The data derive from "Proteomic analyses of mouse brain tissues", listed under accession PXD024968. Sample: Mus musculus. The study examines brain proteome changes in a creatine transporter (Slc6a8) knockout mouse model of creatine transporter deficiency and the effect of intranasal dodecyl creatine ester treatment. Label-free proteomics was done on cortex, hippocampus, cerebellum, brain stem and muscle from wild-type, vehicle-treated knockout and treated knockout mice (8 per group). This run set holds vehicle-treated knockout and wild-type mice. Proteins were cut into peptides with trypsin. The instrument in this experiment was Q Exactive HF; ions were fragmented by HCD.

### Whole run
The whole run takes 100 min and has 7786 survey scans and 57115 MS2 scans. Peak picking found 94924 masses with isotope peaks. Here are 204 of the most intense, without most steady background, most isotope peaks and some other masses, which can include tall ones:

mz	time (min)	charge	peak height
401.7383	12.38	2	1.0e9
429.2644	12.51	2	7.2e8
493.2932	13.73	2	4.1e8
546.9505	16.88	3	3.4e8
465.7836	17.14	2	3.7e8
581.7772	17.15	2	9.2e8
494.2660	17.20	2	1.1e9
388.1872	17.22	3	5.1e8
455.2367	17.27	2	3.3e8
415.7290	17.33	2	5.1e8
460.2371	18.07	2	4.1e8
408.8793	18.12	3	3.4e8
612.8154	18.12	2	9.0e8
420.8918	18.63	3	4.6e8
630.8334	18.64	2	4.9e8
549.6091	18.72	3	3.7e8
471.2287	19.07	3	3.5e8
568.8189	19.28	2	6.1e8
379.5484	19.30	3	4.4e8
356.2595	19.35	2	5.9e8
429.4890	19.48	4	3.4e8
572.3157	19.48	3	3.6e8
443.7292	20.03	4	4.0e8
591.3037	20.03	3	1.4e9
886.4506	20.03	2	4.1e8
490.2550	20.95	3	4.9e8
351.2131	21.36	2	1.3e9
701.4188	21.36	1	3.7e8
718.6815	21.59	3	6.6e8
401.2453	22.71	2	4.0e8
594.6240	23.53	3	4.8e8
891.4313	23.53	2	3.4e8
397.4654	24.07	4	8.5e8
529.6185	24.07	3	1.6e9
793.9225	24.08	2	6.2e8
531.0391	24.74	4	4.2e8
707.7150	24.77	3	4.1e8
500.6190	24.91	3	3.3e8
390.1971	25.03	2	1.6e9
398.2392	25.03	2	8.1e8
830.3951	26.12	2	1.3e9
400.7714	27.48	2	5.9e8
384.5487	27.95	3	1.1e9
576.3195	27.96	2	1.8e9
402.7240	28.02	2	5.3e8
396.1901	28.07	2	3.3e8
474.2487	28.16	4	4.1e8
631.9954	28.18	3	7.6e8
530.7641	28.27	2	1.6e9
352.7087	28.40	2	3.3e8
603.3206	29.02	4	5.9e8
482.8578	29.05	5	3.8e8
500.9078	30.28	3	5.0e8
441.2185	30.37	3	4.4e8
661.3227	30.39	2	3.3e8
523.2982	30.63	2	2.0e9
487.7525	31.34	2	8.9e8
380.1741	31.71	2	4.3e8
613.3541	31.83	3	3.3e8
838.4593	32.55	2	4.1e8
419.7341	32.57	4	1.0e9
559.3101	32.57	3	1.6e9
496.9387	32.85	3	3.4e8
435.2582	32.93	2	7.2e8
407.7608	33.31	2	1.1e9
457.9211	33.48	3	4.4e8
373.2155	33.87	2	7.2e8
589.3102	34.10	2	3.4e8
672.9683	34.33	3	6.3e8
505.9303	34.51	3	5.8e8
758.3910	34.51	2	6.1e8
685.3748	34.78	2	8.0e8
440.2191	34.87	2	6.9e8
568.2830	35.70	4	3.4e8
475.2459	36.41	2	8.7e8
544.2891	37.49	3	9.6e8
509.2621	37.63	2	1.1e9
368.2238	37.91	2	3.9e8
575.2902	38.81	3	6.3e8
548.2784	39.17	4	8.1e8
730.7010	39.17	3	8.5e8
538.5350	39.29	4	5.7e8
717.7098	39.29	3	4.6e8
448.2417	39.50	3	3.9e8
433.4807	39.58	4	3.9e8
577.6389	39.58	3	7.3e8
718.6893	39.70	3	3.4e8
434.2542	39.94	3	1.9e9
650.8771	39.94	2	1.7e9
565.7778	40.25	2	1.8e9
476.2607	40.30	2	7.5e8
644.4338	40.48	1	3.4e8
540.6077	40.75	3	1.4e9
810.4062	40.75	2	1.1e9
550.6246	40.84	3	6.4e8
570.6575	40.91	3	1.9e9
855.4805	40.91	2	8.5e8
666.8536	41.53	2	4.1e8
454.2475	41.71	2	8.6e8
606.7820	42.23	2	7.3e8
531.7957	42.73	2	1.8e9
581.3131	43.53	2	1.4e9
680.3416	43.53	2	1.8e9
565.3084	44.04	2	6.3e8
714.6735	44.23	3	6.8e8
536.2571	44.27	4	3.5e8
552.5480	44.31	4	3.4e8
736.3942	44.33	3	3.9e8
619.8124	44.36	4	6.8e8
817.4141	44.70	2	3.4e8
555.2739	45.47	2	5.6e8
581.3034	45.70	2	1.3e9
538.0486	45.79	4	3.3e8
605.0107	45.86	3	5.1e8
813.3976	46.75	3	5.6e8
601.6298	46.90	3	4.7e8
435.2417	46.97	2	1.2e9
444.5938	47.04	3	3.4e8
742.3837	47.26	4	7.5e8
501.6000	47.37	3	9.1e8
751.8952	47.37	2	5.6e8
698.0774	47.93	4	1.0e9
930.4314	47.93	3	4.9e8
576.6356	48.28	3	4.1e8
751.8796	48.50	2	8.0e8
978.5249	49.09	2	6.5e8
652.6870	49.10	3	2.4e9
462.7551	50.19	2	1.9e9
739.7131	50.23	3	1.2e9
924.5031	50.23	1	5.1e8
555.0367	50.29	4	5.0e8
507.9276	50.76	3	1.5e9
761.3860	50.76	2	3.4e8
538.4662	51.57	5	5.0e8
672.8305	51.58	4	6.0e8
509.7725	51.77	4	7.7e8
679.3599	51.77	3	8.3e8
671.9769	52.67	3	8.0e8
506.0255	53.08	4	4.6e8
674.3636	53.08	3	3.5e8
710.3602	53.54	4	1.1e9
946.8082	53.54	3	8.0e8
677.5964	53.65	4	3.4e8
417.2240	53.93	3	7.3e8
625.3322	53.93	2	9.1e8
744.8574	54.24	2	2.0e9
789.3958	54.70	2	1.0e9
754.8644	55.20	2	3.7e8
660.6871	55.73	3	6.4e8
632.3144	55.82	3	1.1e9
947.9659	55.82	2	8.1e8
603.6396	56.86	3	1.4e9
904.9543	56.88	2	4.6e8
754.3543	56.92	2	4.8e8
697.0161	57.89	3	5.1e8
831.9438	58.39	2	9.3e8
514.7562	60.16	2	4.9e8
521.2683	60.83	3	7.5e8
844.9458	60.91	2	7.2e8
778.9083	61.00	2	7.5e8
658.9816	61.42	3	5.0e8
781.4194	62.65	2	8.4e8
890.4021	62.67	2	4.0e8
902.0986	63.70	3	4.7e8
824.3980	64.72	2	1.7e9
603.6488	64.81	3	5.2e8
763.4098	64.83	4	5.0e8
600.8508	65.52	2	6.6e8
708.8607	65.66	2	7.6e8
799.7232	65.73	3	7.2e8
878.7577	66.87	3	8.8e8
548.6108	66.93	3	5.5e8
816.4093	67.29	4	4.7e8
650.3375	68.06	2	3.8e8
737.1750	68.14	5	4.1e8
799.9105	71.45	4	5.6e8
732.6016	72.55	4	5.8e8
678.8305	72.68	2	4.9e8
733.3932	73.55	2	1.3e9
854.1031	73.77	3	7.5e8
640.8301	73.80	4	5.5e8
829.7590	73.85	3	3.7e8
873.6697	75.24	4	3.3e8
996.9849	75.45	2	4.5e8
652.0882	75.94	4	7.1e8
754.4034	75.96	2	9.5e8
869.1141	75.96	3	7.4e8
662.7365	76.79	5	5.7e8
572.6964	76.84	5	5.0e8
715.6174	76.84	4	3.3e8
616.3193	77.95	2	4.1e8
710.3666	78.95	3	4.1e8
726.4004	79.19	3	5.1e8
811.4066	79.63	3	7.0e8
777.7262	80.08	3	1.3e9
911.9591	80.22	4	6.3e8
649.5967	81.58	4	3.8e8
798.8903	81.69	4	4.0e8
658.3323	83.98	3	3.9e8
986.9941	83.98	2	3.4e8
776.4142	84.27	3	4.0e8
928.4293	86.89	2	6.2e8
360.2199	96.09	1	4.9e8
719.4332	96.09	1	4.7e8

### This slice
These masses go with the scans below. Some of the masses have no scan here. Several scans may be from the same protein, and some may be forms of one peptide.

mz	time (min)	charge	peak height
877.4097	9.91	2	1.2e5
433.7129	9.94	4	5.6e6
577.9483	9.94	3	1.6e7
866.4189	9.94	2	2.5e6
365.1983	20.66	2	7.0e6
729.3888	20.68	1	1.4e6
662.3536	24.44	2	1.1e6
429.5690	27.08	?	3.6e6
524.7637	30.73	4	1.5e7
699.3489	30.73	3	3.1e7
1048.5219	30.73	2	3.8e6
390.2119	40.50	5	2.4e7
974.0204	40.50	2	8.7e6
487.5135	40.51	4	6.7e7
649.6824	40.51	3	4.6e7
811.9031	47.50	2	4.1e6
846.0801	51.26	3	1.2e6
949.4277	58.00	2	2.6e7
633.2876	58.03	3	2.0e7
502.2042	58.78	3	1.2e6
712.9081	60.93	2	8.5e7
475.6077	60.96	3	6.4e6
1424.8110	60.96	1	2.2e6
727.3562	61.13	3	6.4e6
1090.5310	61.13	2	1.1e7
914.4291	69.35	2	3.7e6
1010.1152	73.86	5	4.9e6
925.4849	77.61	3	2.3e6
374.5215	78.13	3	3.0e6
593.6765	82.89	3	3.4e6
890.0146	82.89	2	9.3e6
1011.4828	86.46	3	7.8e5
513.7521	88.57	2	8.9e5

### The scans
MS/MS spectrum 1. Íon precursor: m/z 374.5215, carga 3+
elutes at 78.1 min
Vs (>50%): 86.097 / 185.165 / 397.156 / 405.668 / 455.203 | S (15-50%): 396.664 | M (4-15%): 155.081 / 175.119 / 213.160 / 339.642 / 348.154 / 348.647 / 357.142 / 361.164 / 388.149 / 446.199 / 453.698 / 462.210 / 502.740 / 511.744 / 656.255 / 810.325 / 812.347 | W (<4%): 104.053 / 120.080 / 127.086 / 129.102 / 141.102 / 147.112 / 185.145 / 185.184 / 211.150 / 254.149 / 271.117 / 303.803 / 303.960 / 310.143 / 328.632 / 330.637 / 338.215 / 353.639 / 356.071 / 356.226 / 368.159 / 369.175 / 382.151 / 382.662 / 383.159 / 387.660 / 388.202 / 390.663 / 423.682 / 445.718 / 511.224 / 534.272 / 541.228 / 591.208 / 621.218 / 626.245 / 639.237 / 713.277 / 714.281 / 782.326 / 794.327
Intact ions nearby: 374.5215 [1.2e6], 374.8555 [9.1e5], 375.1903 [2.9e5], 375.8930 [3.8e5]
What it could be:
#1 VLPGVDALSNV + a calcium ion in place of two protons (+37.947 Da) (site open), 40%
#2 something unlisted, 60%
Fragment assignments: L/I immonium (86.10) | a2 (185.17) | b2 (213.16) | PGV internal (254.15) | y9+++ (303.80) | y6-NH3 (639.24) | y6 (656.26) | y8-H2O (794.33) | y8 (812.35)

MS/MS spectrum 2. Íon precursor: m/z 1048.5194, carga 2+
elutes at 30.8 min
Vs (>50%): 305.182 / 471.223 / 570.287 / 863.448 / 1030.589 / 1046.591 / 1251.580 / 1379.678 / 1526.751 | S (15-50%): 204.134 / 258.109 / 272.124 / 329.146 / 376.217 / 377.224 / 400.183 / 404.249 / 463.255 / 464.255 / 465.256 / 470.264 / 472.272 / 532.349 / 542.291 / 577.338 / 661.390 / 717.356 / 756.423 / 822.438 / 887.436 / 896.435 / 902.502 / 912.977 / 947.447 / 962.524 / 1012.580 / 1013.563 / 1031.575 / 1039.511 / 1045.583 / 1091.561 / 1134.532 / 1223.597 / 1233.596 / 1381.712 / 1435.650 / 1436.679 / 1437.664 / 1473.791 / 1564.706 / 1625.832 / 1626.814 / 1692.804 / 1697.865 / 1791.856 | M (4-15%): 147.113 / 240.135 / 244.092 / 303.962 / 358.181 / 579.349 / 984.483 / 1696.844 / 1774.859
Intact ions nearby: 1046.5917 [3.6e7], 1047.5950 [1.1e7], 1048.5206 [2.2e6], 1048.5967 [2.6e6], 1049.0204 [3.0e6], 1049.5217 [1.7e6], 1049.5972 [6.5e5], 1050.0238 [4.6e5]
What it could be:
#1 AAEQAVFKC[+57.0215]EVSDEKVTGK, 99%
Fragment assignments: y1 (147.11) | y2 (204.13) | EQ internal (258.11) | b3 (272.12) | y3 (305.18) | AEQ internal (329.15) | b4 (400.18) | y4 (404.25) | b5 (471.22) | y5 (532.35) | a6 (542.29) | b6 (570.29) | y6 (661.39) | b7 (717.36) | y8 (863.45) | b16-H2O++ (887.44) | b16++ (896.44) | y16++ (912.98) | y9 (962.52) | precursor-H2O++ (1039.51) | y10 (1091.56) | b10 (1134.53) | b11 (1233.60) | y11 (1251.58) | y12 (1379.68) | b13 (1435.65) | y13 (1526.75) | b14 (1564.71) | y14 (1625.83) | b15 (1692.80) | y15 (1696.84) | b16-NH3 (1774.86) | b16 (1791.86)

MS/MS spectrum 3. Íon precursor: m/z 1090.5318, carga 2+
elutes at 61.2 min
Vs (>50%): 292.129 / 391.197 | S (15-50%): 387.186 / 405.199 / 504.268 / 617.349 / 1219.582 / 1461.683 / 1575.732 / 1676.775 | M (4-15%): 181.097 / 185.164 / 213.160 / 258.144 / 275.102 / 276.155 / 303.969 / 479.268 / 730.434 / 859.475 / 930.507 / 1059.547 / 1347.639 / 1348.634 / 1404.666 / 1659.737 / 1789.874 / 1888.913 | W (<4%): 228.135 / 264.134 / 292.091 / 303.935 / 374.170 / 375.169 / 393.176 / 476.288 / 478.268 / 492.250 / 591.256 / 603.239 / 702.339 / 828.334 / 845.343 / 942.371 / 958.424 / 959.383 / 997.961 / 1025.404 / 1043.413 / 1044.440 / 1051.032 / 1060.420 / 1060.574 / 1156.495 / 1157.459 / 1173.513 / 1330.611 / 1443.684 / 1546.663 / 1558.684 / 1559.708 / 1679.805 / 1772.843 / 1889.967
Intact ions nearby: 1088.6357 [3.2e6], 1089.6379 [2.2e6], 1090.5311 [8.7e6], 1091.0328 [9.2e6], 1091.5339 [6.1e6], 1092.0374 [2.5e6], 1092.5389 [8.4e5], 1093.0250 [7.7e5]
What it could be:
#1 YQVITNGGQC[+57.0215]EAELIVEEK, 99%
Fragment assignments: VI-CO internal (185.16) | VI internal (213.16) | QV internal (228.14) | y2-H2O (258.14) | a2 (264.13) | b2-NH3 (275.10) | y2 (276.16) | b2 (292.13) | b3-NH3 (374.17) | y3-H2O (387.19) | b3 (391.20) | y3 (405.20) | y4 (504.27) | y5 (617.35) | b6-NH3 (702.34) | y6 (730.43) | y7 (859.48) | y8 (930.51) | y9 (1059.55) | y10 (1219.58) | y11-NH3 (1330.61) | y11 (1347.64) | y11 13C (1348.63) | y12 (1404.67) | y13-H2O (1443.68) | y13 (1461.68) | b14-NH3 (1546.66) | y14-NH3 (1558.68) | y14 (1575.73) | b15 (1676.78) | y16-NH3 (1772.84) | y16 (1789.87) | y17 (1888.91)

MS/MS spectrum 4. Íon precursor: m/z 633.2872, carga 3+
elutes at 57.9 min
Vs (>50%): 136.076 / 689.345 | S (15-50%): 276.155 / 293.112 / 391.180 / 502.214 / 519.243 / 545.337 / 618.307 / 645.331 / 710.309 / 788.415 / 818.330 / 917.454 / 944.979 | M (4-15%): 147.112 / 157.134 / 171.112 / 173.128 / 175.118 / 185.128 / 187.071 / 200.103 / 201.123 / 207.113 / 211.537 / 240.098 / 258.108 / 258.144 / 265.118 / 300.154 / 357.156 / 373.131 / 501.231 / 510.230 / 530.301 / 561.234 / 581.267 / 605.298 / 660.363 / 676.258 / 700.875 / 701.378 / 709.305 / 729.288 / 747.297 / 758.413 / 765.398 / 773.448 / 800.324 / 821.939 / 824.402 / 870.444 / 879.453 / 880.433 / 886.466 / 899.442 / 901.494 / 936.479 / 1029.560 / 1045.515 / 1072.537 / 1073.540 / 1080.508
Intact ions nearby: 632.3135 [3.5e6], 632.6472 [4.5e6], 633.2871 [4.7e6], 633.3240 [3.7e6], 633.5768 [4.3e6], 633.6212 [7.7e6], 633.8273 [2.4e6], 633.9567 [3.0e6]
What it could be:
#1 C[+57.0215]TLADDAAYEVAVQDEK, 99%
Fragment assignments: Y immonium (136.08) | y1 (147.11) | LA-CO internal (157.13) | VA internal (171.11) | LA internal (185.13) | AD internal (187.07) | DAA internal (258.11) | y2-H2O (258.14) | YE-CO internal (265.12) | y2 (276.16) | YE internal (293.11) | LAD internal (300.15) | b3-H2O (357.16) | QDE internal (373.13) | y3 (391.18) | y4-H2O (501.23) | y4-NH3 (502.21) | y4 (519.24) | b5 (561.23) | y5 (618.31) | b6 (676.26) | y6 (689.35) | b7-H2O (729.29) | b7 (747.30) | y7 (788.42) | b8-H2O (800.32) | b8 (818.33) | y8-H2O (899.44) | y8 (917.45) | y9 (1080.51)
Probable co-eluting peptide: HADSVAELGEQIDNLQR, charge 3, m/z 632.31; its peaks: y1 (175.12) | b5 (510.23) | y4 (530.30) | b6 (581.27) | y5 (645.33) | b7 (710.31) | y6 (758.41) | y7 (886.47) | y9 (1072.54)

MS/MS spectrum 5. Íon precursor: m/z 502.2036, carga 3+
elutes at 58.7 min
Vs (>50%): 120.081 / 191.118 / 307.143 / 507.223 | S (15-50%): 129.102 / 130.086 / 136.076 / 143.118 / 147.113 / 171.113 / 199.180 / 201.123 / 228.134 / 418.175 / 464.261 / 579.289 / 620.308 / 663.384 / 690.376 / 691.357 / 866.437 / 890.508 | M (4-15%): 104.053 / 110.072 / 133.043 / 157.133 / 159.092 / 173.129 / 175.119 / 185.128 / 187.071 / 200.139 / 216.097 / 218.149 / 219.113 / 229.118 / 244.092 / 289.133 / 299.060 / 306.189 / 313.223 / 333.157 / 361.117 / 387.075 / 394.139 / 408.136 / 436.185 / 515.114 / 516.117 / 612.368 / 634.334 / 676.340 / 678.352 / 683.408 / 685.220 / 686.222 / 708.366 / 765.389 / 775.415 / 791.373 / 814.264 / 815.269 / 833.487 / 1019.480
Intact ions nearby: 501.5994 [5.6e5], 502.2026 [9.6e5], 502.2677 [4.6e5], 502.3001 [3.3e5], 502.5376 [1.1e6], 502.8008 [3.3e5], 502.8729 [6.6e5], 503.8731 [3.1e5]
What it could be:
#1 AFNELGEALAEC[+57.0215]K plus an iron(III) ion in place of three protons (+52.911 Da), site not determined, 90%
Fragment assignments: F immonium (120.08) | y1-H2O (129.10) | y1-NH3 (130.09) | C(cam) immonium (133.04) | LG-CO internal (143.12) | y1 (147.11) | AL-CO internal (157.13) | LG internal (171.11) | AL internal (185.13) | GE internal (187.07) | a2 (191.12) | b2 (219.11) | y2-H2O (289.13) | y2 (307.14) | b3 (333.16) | AEC[+57.0215] internal (361.12) | y3-H2O (418.18) | y3 (436.19) | y4 (507.22) | b4 (515.11) | y5 (620.31) | b6 (685.22) | b7 (814.26)

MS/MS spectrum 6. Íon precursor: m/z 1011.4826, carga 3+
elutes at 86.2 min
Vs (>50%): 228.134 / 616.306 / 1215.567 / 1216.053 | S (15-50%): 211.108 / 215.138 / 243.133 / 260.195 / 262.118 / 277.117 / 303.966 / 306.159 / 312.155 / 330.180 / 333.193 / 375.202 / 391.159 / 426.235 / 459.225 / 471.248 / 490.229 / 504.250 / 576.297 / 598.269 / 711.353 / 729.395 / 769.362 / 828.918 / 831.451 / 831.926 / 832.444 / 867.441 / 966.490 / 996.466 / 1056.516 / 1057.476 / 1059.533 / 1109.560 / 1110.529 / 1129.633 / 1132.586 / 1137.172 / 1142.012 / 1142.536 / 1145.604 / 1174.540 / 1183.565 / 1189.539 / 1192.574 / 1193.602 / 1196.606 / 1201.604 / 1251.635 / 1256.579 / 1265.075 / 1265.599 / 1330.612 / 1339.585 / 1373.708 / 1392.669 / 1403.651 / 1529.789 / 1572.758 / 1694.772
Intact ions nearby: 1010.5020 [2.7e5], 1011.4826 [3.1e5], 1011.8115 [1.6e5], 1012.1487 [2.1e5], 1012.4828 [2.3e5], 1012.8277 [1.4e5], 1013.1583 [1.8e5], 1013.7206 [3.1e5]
What it could be:
#1 INFEVFTDTTYESTKM[+15.9949]IEGVLYEMR, 99%
Fragment assignments: b2-NH3 (211.11) | b2 (228.13) | y2 (306.16) | b3 (375.20) | NFE internal (391.16) | y8-NH3++ (490.23) | b4 (504.25) | y4 (598.27) | y5 (711.35) | y7 (867.44) | y8 (996.47) | y9 (1109.56) | y19++ (1142.01) | y20-CH4SO++ (1183.57) | y20++ (1215.57) | y10 (1256.58) | y21++ (1265.08) | y13 (1572.76)

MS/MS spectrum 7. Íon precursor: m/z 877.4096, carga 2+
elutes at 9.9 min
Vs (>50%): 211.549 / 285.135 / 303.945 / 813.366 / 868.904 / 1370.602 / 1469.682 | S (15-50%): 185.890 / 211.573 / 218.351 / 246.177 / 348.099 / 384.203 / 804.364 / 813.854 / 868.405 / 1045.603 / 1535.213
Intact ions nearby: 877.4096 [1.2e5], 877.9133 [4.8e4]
What it could be:
#1 FHVEEEGKGKDASGNK plus a sodium ion in place of a proton (+21.982 Da), site not determined, 40%
#2 something unlisted, 60%
Fragment assignments: b2 (285.14) | b3 (384.20) | b15++ (804.36) | precursor-H2O++ (868.41) | precursor-NH3++ (868.90) | y13 (1370.60) | y14 (1469.68)

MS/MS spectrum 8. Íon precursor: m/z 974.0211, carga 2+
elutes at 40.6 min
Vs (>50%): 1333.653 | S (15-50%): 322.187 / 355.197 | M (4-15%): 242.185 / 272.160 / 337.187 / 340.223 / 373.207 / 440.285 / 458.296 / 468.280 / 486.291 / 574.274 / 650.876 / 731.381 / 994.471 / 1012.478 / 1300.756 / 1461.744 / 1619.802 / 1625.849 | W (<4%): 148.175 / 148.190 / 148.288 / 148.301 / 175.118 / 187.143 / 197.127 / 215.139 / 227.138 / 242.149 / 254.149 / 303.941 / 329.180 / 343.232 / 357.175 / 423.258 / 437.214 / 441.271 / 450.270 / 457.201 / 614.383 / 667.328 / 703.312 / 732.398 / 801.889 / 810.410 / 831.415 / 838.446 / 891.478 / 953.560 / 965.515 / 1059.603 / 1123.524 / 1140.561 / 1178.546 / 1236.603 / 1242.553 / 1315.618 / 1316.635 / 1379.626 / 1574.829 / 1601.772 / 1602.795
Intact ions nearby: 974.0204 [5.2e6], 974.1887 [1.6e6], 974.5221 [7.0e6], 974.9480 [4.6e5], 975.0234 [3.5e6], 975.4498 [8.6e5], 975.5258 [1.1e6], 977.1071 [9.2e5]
What it could be:
#1 TGITLKPLEYKEHDFR, 99%
Fragment assignments: y1 (175.12) | IT-CO internal (187.14) | IT-H2O internal (197.13) | IT internal (215.14) | LK internal (242.19) | b3-H2O (254.15) | b3 (272.16) | y2 (322.19) | TLK internal (343.23) | b4-H2O (355.20) | b4 (373.21) | y3 (437.21) | TLKP internal (440.29) | a5 (458.30) | b5-H2O (468.28) | b5 (486.29) | y4 (574.27) | b6 (614.38) | y10++ (667.33) | y5 (703.31) | y11++ (731.38) | y6 (831.42) | y13++ (838.45) | b9 (953.56) | precursor-NH3++ (965.52) | y7 (994.47) | y8 (1123.52) | y9 (1236.60) | y10-NH3 (1316.64) | y10 (1333.65) | y11 (1461.74) | y12 (1574.83) | b14 (1625.85)

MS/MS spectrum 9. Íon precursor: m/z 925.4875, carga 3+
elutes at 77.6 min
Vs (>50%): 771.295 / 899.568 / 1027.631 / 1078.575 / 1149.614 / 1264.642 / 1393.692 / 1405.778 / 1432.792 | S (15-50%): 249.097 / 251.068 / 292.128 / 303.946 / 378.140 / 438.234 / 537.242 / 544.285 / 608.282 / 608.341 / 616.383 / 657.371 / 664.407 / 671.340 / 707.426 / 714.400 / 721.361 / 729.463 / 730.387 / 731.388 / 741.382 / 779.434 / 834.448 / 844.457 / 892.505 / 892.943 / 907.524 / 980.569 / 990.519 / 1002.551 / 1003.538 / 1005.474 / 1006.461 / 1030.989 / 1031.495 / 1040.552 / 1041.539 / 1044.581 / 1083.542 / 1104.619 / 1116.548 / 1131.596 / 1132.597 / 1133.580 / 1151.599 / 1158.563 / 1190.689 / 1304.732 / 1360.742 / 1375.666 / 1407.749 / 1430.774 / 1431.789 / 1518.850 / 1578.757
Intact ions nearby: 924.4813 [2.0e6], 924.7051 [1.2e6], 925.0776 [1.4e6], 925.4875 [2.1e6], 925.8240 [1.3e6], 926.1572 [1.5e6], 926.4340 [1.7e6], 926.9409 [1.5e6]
What it could be:
#1 M[+15.9949]EIHEDPKFLITNYQGILTLNIR, 90%
Fragment assignments: y5 (616.38) | y6 (729.46) | b6 (771.30) | y8 (899.57) | y9 (1027.63) | y10 (1190.69) | y11 (1304.73) | y12 (1405.78)
Probable co-eluting peptide: SGEGQEDAGELDFSGLLK, charge 2, m/z 926.43; its peaks: y6 (664.41) | y7 (779.43) | y10 (1078.58) | y11 (1149.61) | y12 (1264.64) | y13 (1393.69) | y15 (1578.76)

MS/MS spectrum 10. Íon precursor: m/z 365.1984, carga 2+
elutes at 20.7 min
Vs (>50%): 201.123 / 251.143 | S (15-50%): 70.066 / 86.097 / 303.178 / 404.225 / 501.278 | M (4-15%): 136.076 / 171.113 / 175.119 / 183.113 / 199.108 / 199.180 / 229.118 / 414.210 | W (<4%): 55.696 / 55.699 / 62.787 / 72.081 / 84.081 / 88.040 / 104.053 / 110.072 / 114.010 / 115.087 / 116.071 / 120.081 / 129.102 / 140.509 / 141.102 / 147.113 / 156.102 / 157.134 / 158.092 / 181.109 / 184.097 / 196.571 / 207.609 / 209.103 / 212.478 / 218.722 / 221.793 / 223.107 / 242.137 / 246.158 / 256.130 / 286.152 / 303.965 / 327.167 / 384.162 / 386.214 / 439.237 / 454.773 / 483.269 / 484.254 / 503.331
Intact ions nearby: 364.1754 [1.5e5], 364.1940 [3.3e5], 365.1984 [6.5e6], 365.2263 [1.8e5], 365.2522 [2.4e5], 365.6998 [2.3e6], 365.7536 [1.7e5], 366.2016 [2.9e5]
What it could be:
#1 DLPTGAR, 99%
Fragment assignments: P immonium (70.07) | L/I immonium (86.10) | a1 (88.04) | y1-NH3 (158.09) | PT-CO internal (171.11) | y1 (175.12) | PT internal (199.11) | a2 (201.12) | b2 (229.12) | y5-H2O++ (242.14) | y2 (246.16) | y5++ (251.14) | PTG internal (256.13) | y3-NH3 (286.15) | y3 (303.18) | PTGA internal (327.17) | y4-H2O (386.21) | y4 (404.23) | y5-H2O (483.27) | y5-NH3 (484.25) | y5 (501.28)

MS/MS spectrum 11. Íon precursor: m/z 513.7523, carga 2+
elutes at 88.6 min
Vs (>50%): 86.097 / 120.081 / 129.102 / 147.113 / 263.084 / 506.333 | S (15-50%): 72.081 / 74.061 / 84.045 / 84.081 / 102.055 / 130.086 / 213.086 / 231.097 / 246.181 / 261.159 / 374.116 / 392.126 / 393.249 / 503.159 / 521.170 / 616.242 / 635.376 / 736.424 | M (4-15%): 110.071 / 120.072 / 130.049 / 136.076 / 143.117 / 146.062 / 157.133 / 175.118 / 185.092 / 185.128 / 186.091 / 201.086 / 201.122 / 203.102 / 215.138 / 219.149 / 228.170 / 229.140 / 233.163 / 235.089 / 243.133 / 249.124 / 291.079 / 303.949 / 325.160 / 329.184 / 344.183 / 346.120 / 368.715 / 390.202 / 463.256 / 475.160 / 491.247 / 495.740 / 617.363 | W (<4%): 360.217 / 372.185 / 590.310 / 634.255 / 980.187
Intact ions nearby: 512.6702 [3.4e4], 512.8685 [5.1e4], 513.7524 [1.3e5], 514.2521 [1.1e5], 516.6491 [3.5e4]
What it could be:
#1 C[+39.9949]FTELFVK, 75%
#2 something unlisted, 25%
Fragment assignments: V immonium (72.08) | T immonium (74.06) | E-H2O immonium (84.05) | K-NH3 immonium (84.08) | L/I immonium (86.10) | E immonium (102.06) | F immonium (120.08) | y1-H2O (129.10) | y1-NH3 (130.09) | y1 (147.11) | TE-CO internal (203.10) | TE-H2O internal (213.09) | EL-CO internal (215.14) | y2-H2O (228.17) | TE internal (231.10) | LF-CO internal (233.16) | EL internal (243.13) | y2 (246.18) | FT internal (249.12) | LF internal (261.16) | a2 (263.08) | b2 (291.08) | TEL internal (344.18) | y6++ (368.72) | b3-H2O (374.12) | ELF internal (390.20) | b3 (392.13) | y3 (393.25) | FTEL internal (491.25) | b4-H2O (503.16) | y4 (506.33) | b4 (521.17) | b5-H2O (616.24) | y5-H2O (617.36) | b5 (634.26) | y5 (635.38) | y6 (736.42)

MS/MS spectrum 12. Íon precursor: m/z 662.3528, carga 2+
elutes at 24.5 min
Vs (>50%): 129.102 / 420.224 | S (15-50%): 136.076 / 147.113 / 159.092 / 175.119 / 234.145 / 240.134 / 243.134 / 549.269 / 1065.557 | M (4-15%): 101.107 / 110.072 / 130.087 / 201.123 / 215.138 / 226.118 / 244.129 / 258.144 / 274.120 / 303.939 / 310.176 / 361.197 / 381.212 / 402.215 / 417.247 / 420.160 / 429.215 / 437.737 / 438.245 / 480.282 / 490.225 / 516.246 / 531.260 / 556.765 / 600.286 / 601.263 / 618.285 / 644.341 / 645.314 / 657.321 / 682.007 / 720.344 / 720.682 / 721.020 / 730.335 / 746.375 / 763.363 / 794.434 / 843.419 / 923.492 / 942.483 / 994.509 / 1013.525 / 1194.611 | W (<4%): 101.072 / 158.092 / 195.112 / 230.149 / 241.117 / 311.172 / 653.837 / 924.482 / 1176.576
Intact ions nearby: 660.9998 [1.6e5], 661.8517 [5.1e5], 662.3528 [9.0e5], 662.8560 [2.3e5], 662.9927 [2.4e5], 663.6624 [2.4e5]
What it could be: not identified

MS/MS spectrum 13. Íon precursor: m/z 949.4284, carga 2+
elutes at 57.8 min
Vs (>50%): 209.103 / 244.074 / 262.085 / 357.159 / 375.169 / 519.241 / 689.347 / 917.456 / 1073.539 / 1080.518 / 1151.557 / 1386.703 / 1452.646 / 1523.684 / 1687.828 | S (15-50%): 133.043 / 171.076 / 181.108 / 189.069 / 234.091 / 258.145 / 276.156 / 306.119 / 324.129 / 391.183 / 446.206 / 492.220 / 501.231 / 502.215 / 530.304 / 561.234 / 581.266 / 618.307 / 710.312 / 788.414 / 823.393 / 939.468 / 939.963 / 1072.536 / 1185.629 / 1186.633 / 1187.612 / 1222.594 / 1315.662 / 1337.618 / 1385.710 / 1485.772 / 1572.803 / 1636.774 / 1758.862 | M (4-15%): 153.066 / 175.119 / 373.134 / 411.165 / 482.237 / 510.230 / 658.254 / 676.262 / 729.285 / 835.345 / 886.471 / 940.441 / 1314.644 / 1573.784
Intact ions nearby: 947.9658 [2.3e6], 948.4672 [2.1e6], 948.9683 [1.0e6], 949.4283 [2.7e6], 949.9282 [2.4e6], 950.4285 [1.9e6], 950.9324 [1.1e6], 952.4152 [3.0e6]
Same neutral mass as scan 4, at another charge and at about the same time. Shared peaks include scan 4's y2, y3, y4, y5, y6, y7, y8 and y9.
What it could be:
#1 C[+57.0215]TLADDAAYEVAVQDEK, 99%
Fragment assignments: a1 (133.04) | a2 (234.09) | b2-H2O (244.07) | y2-H2O (258.15) | b2 (262.09) | y2 (276.16) | b3-H2O (357.16) | QDE internal (373.13) | b3 (375.17) | y3 (391.18) | b4 (446.21) | y4-H2O (501.23) | y4-NH3 (502.22) | y4 (519.24) | b5 (561.23) | y5 (618.31) | b6-H2O (658.25) | b6 (676.26) | y6 (689.35) | b7-H2O (729.29) | y7 (788.41) | y8 (917.46) | y9 (1080.52) | y10 (1151.56) | y11 (1222.59) | y12 (1337.62) | y13 (1452.65) | y14 (1523.68) | y15 (1636.77)
Probable co-eluting peptide: HADSVAELGEQIDNLQR, charge 2, m/z 947.97; its peaks: y1 (175.12) | b2 (209.10) | b3 (324.13) | b4 (411.17) | b5 (510.23) | y4 (530.30) | b6 (581.27) | b7 (710.31) | b8 (823.39) | y7 (886.47) | y9 (1072.54) | y10 (1185.63)

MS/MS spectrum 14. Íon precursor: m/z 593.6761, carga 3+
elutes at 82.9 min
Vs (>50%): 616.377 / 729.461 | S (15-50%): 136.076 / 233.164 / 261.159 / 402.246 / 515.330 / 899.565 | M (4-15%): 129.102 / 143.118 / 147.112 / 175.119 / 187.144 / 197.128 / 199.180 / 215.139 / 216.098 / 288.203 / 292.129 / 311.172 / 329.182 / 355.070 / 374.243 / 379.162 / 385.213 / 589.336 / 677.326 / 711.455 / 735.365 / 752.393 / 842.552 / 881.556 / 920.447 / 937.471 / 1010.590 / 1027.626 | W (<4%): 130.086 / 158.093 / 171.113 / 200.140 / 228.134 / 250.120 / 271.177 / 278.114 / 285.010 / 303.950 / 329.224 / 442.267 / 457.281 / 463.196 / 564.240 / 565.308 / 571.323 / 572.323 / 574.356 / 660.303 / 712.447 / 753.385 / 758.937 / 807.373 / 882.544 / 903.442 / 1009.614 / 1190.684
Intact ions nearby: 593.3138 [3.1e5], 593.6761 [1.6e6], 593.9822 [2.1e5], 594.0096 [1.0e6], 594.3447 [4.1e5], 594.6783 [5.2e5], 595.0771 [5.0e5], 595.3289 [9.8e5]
Against scan 9, this peptide measures about 995.43 Da lighter. Shared peaks include that scan's y5, y6, y8, y9 and y10.
What it could be:
#1 FLITNYQGILTLNIR, 99%
Fragment assignments: Y immonium (136.08) | GI-CO internal (143.12) | y1-NH3 (158.09) | GI internal (171.11) | y1 (175.12) | IT-CO internal (187.14) | IT-H2O internal (197.13) | LN-CO internal (200.14) | IT internal (215.14) | TN internal (216.10) | LN internal (228.13) | a2 (233.16) | NY-CO internal (250.12) | b2 (261.16) | y2-NH3 (271.18) | NY internal (278.11) | y2 (288.20) | YQ internal (292.13) | ITN-H2O internal (311.17) | ITN internal (329.18) | b3 (374.24) | TNY internal (379.16) | y3 (402.25) | LITN internal (442.27) | b4-H2O (457.28) | NYQG internal (463.20) | y4 (515.33) | b5-H2O (571.32) | b5 (589.34) | y5 (616.38) | y6-H2O (711.46) | y6 (729.46) | b6-NH3 (735.37) | b6 (752.39) | y7 (842.55) | y8-H2O (881.56) | y8-NH3 (882.54) | y8 (899.57) | b8-NH3 (920.45) | b8 (937.47) | y9-H2O (1009.61) | y9-NH3 (1010.59) | y9 (1027.63) | y10 (1190.68)

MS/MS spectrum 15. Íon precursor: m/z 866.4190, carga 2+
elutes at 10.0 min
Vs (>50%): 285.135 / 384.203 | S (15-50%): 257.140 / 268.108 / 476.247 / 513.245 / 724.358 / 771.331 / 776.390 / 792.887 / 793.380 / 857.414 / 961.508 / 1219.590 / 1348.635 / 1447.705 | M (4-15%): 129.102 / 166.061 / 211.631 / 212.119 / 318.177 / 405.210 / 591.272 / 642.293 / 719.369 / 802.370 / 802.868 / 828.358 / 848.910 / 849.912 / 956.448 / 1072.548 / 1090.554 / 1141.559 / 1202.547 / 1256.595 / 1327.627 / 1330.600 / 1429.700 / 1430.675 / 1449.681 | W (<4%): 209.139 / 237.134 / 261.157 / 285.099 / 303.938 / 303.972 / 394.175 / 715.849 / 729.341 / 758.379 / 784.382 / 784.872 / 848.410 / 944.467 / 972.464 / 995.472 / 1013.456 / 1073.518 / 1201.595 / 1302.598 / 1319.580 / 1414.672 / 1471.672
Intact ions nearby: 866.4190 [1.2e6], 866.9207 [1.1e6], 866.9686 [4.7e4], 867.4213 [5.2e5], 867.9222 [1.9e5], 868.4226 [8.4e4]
What it could be:
#1 FHVEEEGKGKDASGNK, 99%
Fragment assignments: y1-H2O (129.10) | HV-CO internal (209.14) | HV internal (237.13) | a2 (257.14) | y2 (261.16) | b2 (285.14) | y3 (318.18) | b3 (384.20) | y4 (405.21) | y5 (476.25) | b4 (513.25) | y6 (591.27) | b5 (642.29) | y14-NH3++ (715.85) | y7 (719.37) | y14++ (724.36) | y8-H2O (758.38) | b6 (771.33) | y8 (776.39) | y15-NH3++ (784.38) | y15++ (792.89) | b7 (828.36) | precursor-H2O++ (857.41) | b8 (956.45) | y10 (961.51) | b9-H2O (995.47) | b9 (1013.46) | y11-H2O (1072.55) | y11-NH3 (1073.52) | y11 (1090.55) | b10 (1141.56) | y12-H2O (1201.60) | y12 (1219.59) | b11 (1256.60) | b12 (1327.63) | y13 (1348.64) | b13 (1414.67) | y14-H2O (1429.70) | y14-NH3 (1430.68) | y14 (1447.71) | b14 (1471.67)

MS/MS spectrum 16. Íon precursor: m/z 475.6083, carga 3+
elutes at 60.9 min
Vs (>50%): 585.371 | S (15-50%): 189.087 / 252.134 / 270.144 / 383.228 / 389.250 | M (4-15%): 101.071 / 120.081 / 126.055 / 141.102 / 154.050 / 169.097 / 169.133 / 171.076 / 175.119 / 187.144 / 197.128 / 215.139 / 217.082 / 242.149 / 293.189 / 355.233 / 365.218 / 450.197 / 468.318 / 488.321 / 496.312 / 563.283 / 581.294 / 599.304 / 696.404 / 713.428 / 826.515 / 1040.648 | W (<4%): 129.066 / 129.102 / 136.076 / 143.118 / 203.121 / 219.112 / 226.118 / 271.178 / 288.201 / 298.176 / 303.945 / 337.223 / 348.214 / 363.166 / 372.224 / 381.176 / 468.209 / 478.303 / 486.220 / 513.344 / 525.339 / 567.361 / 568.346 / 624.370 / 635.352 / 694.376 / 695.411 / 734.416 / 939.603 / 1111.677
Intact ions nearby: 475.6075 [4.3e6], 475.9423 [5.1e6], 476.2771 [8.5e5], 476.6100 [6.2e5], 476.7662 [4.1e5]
What it could be:
#1 SEPATLLQPVTIR, 99%
Fragment assignments: Q immonium (101.07) | PA-CO internal (141.10) | PA internal (169.10) | PV-CO internal (169.13) | y1 (175.12) | TL-CO internal (187.14) | a2 (189.09) | PV internal (197.13) | TL internal (215.14) | b2 (217.08) | QP internal (226.12) | LQ internal (242.15) | PAT-H2O internal (252.13) | PAT internal (270.14) | y2-NH3 (271.18) | y2 (288.20) | y5++ (293.19) | PVT internal (298.18) | y6-H2O++ (348.21) | LLQ internal (355.23) | y3-NH3 (372.22) | PATL internal (383.23) | y3 (389.25) | b5-H2O (468.21) | b5 (486.22) | y4 (488.32) | PATLL internal (496.31) | y5-H2O (567.36) | y5-NH3 (568.35) | b6-H2O (581.29) | y5 (585.37) | b6 (599.30) | PATLLQ internal (624.37) | b7-H2O (694.38) | y6-NH3 (696.40) | y6 (713.43) | y7 (826.52) | y8 (939.60) | y9 (1040.65) | y10 (1111.68)

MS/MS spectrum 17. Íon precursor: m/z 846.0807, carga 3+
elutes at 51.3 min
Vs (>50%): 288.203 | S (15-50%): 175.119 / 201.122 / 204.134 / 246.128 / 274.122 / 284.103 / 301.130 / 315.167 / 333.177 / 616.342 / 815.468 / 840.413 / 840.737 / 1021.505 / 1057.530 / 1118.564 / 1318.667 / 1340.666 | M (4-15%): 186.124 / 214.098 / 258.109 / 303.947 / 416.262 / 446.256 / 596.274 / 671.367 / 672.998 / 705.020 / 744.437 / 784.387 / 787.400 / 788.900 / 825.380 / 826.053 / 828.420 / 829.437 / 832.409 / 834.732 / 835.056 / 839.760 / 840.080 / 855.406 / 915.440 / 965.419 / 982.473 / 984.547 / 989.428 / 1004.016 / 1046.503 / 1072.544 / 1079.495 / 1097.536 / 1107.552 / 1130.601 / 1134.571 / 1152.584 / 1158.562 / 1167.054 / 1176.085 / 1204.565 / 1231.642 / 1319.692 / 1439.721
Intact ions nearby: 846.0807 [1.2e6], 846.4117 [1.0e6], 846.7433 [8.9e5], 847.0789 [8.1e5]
What it could be: no reliable match

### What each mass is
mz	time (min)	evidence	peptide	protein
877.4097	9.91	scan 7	FHVEEEGKGKDASGNK with a sodium ion in place of a proton (+21.982 Da) (unlocalised) (only a guess)	Pgk1, if the peptide is right
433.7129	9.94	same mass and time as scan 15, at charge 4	FHVEEEGKGKDASGNK	Pgk1
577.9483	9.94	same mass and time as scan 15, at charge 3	FHVEEEGKGKDASGNK	Pgk1
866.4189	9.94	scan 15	FHVEEEGKGKDASGNK	Pgk1
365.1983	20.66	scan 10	DLPTGAR	Mybpc2 (or a close relative)
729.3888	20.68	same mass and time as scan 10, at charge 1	DLPTGAR	Mybpc2 (or a close relative)
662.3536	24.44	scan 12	unknown	-
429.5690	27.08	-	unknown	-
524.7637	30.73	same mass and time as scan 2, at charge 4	AAEQAVFKC[+57.0215]EVSDEKVTGK	Mybpc2
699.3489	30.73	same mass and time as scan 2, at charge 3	AAEQAVFKC[+57.0215]EVSDEKVTGK	Mybpc2
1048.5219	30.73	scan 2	AAEQAVFKC[+57.0215]EVSDEKVTGK	Mybpc2
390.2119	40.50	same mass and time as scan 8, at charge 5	TGITLKPLEYKEHDFR	Mybpc2
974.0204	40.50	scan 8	TGITLKPLEYKEHDFR	Mybpc2
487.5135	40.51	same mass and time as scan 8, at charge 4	TGITLKPLEYKEHDFR	Mybpc2
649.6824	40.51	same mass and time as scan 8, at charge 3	TGITLKPLEYKEHDFR	Mybpc2
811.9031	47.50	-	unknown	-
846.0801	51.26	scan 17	unknown	-
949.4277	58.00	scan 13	C[+57.0215]TLADDAAYEVAVQDEK	Mybpc2
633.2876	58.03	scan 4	C[+57.0215]TLADDAAYEVAVQDEK	Mybpc2
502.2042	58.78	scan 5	AFNELGEALAEC[+57.0215]K with an iron(III) ion in place of three protons (+52.911 Da); the site is not settled	Mybpc2
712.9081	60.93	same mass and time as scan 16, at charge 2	SEPATLLQPVTIR	Mybpc2
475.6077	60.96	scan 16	SEPATLLQPVTIR	Mybpc2
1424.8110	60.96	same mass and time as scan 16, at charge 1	SEPATLLQPVTIR	Mybpc2
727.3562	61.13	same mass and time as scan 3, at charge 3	YQVITNGGQC[+57.0215]EAELIVEEK	Mybpc2
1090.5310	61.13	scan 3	YQVITNGGQC[+57.0215]EAELIVEEK	Mybpc2
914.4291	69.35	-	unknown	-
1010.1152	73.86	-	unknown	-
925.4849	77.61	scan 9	M[+15.9949]EIHEDPKFLITNYQGILTLNIR	Mybpc2
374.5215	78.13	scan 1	VLPGVDALSNV, carrying a calcium ion in place of two protons (+37.947 Da) at an undetermined site (only a guess)	Pgk1, if the peptide is right
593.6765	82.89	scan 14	FLITNYQGILTLNIR	Mybpc2
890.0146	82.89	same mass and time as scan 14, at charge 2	FLITNYQGILTLNIR	Mybpc2
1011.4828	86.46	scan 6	INFEVFTDTTYESTKM[+15.9949]IEGVLYEMR	Mybpc2
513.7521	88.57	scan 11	C[+39.9949]FTELFVK (uncertain)	Mybpc2, if the peptide is right

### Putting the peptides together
- Scans 2, 3, 4, 5, 6, 8, 9, 10, 13, 14 and 16: 10 peptides of Myosin-binding protein C, fast-type (Mybpc2, Q5XKE0). These scans cover residues 313-329, 414-432, 447-465, 683-707, 795-801, 815-827, 1025-1040, 1081-1103 and 1117-1129 of its 1136 residues. 1 of the peptides could also come from a close relative. Scan 11 may belong here too.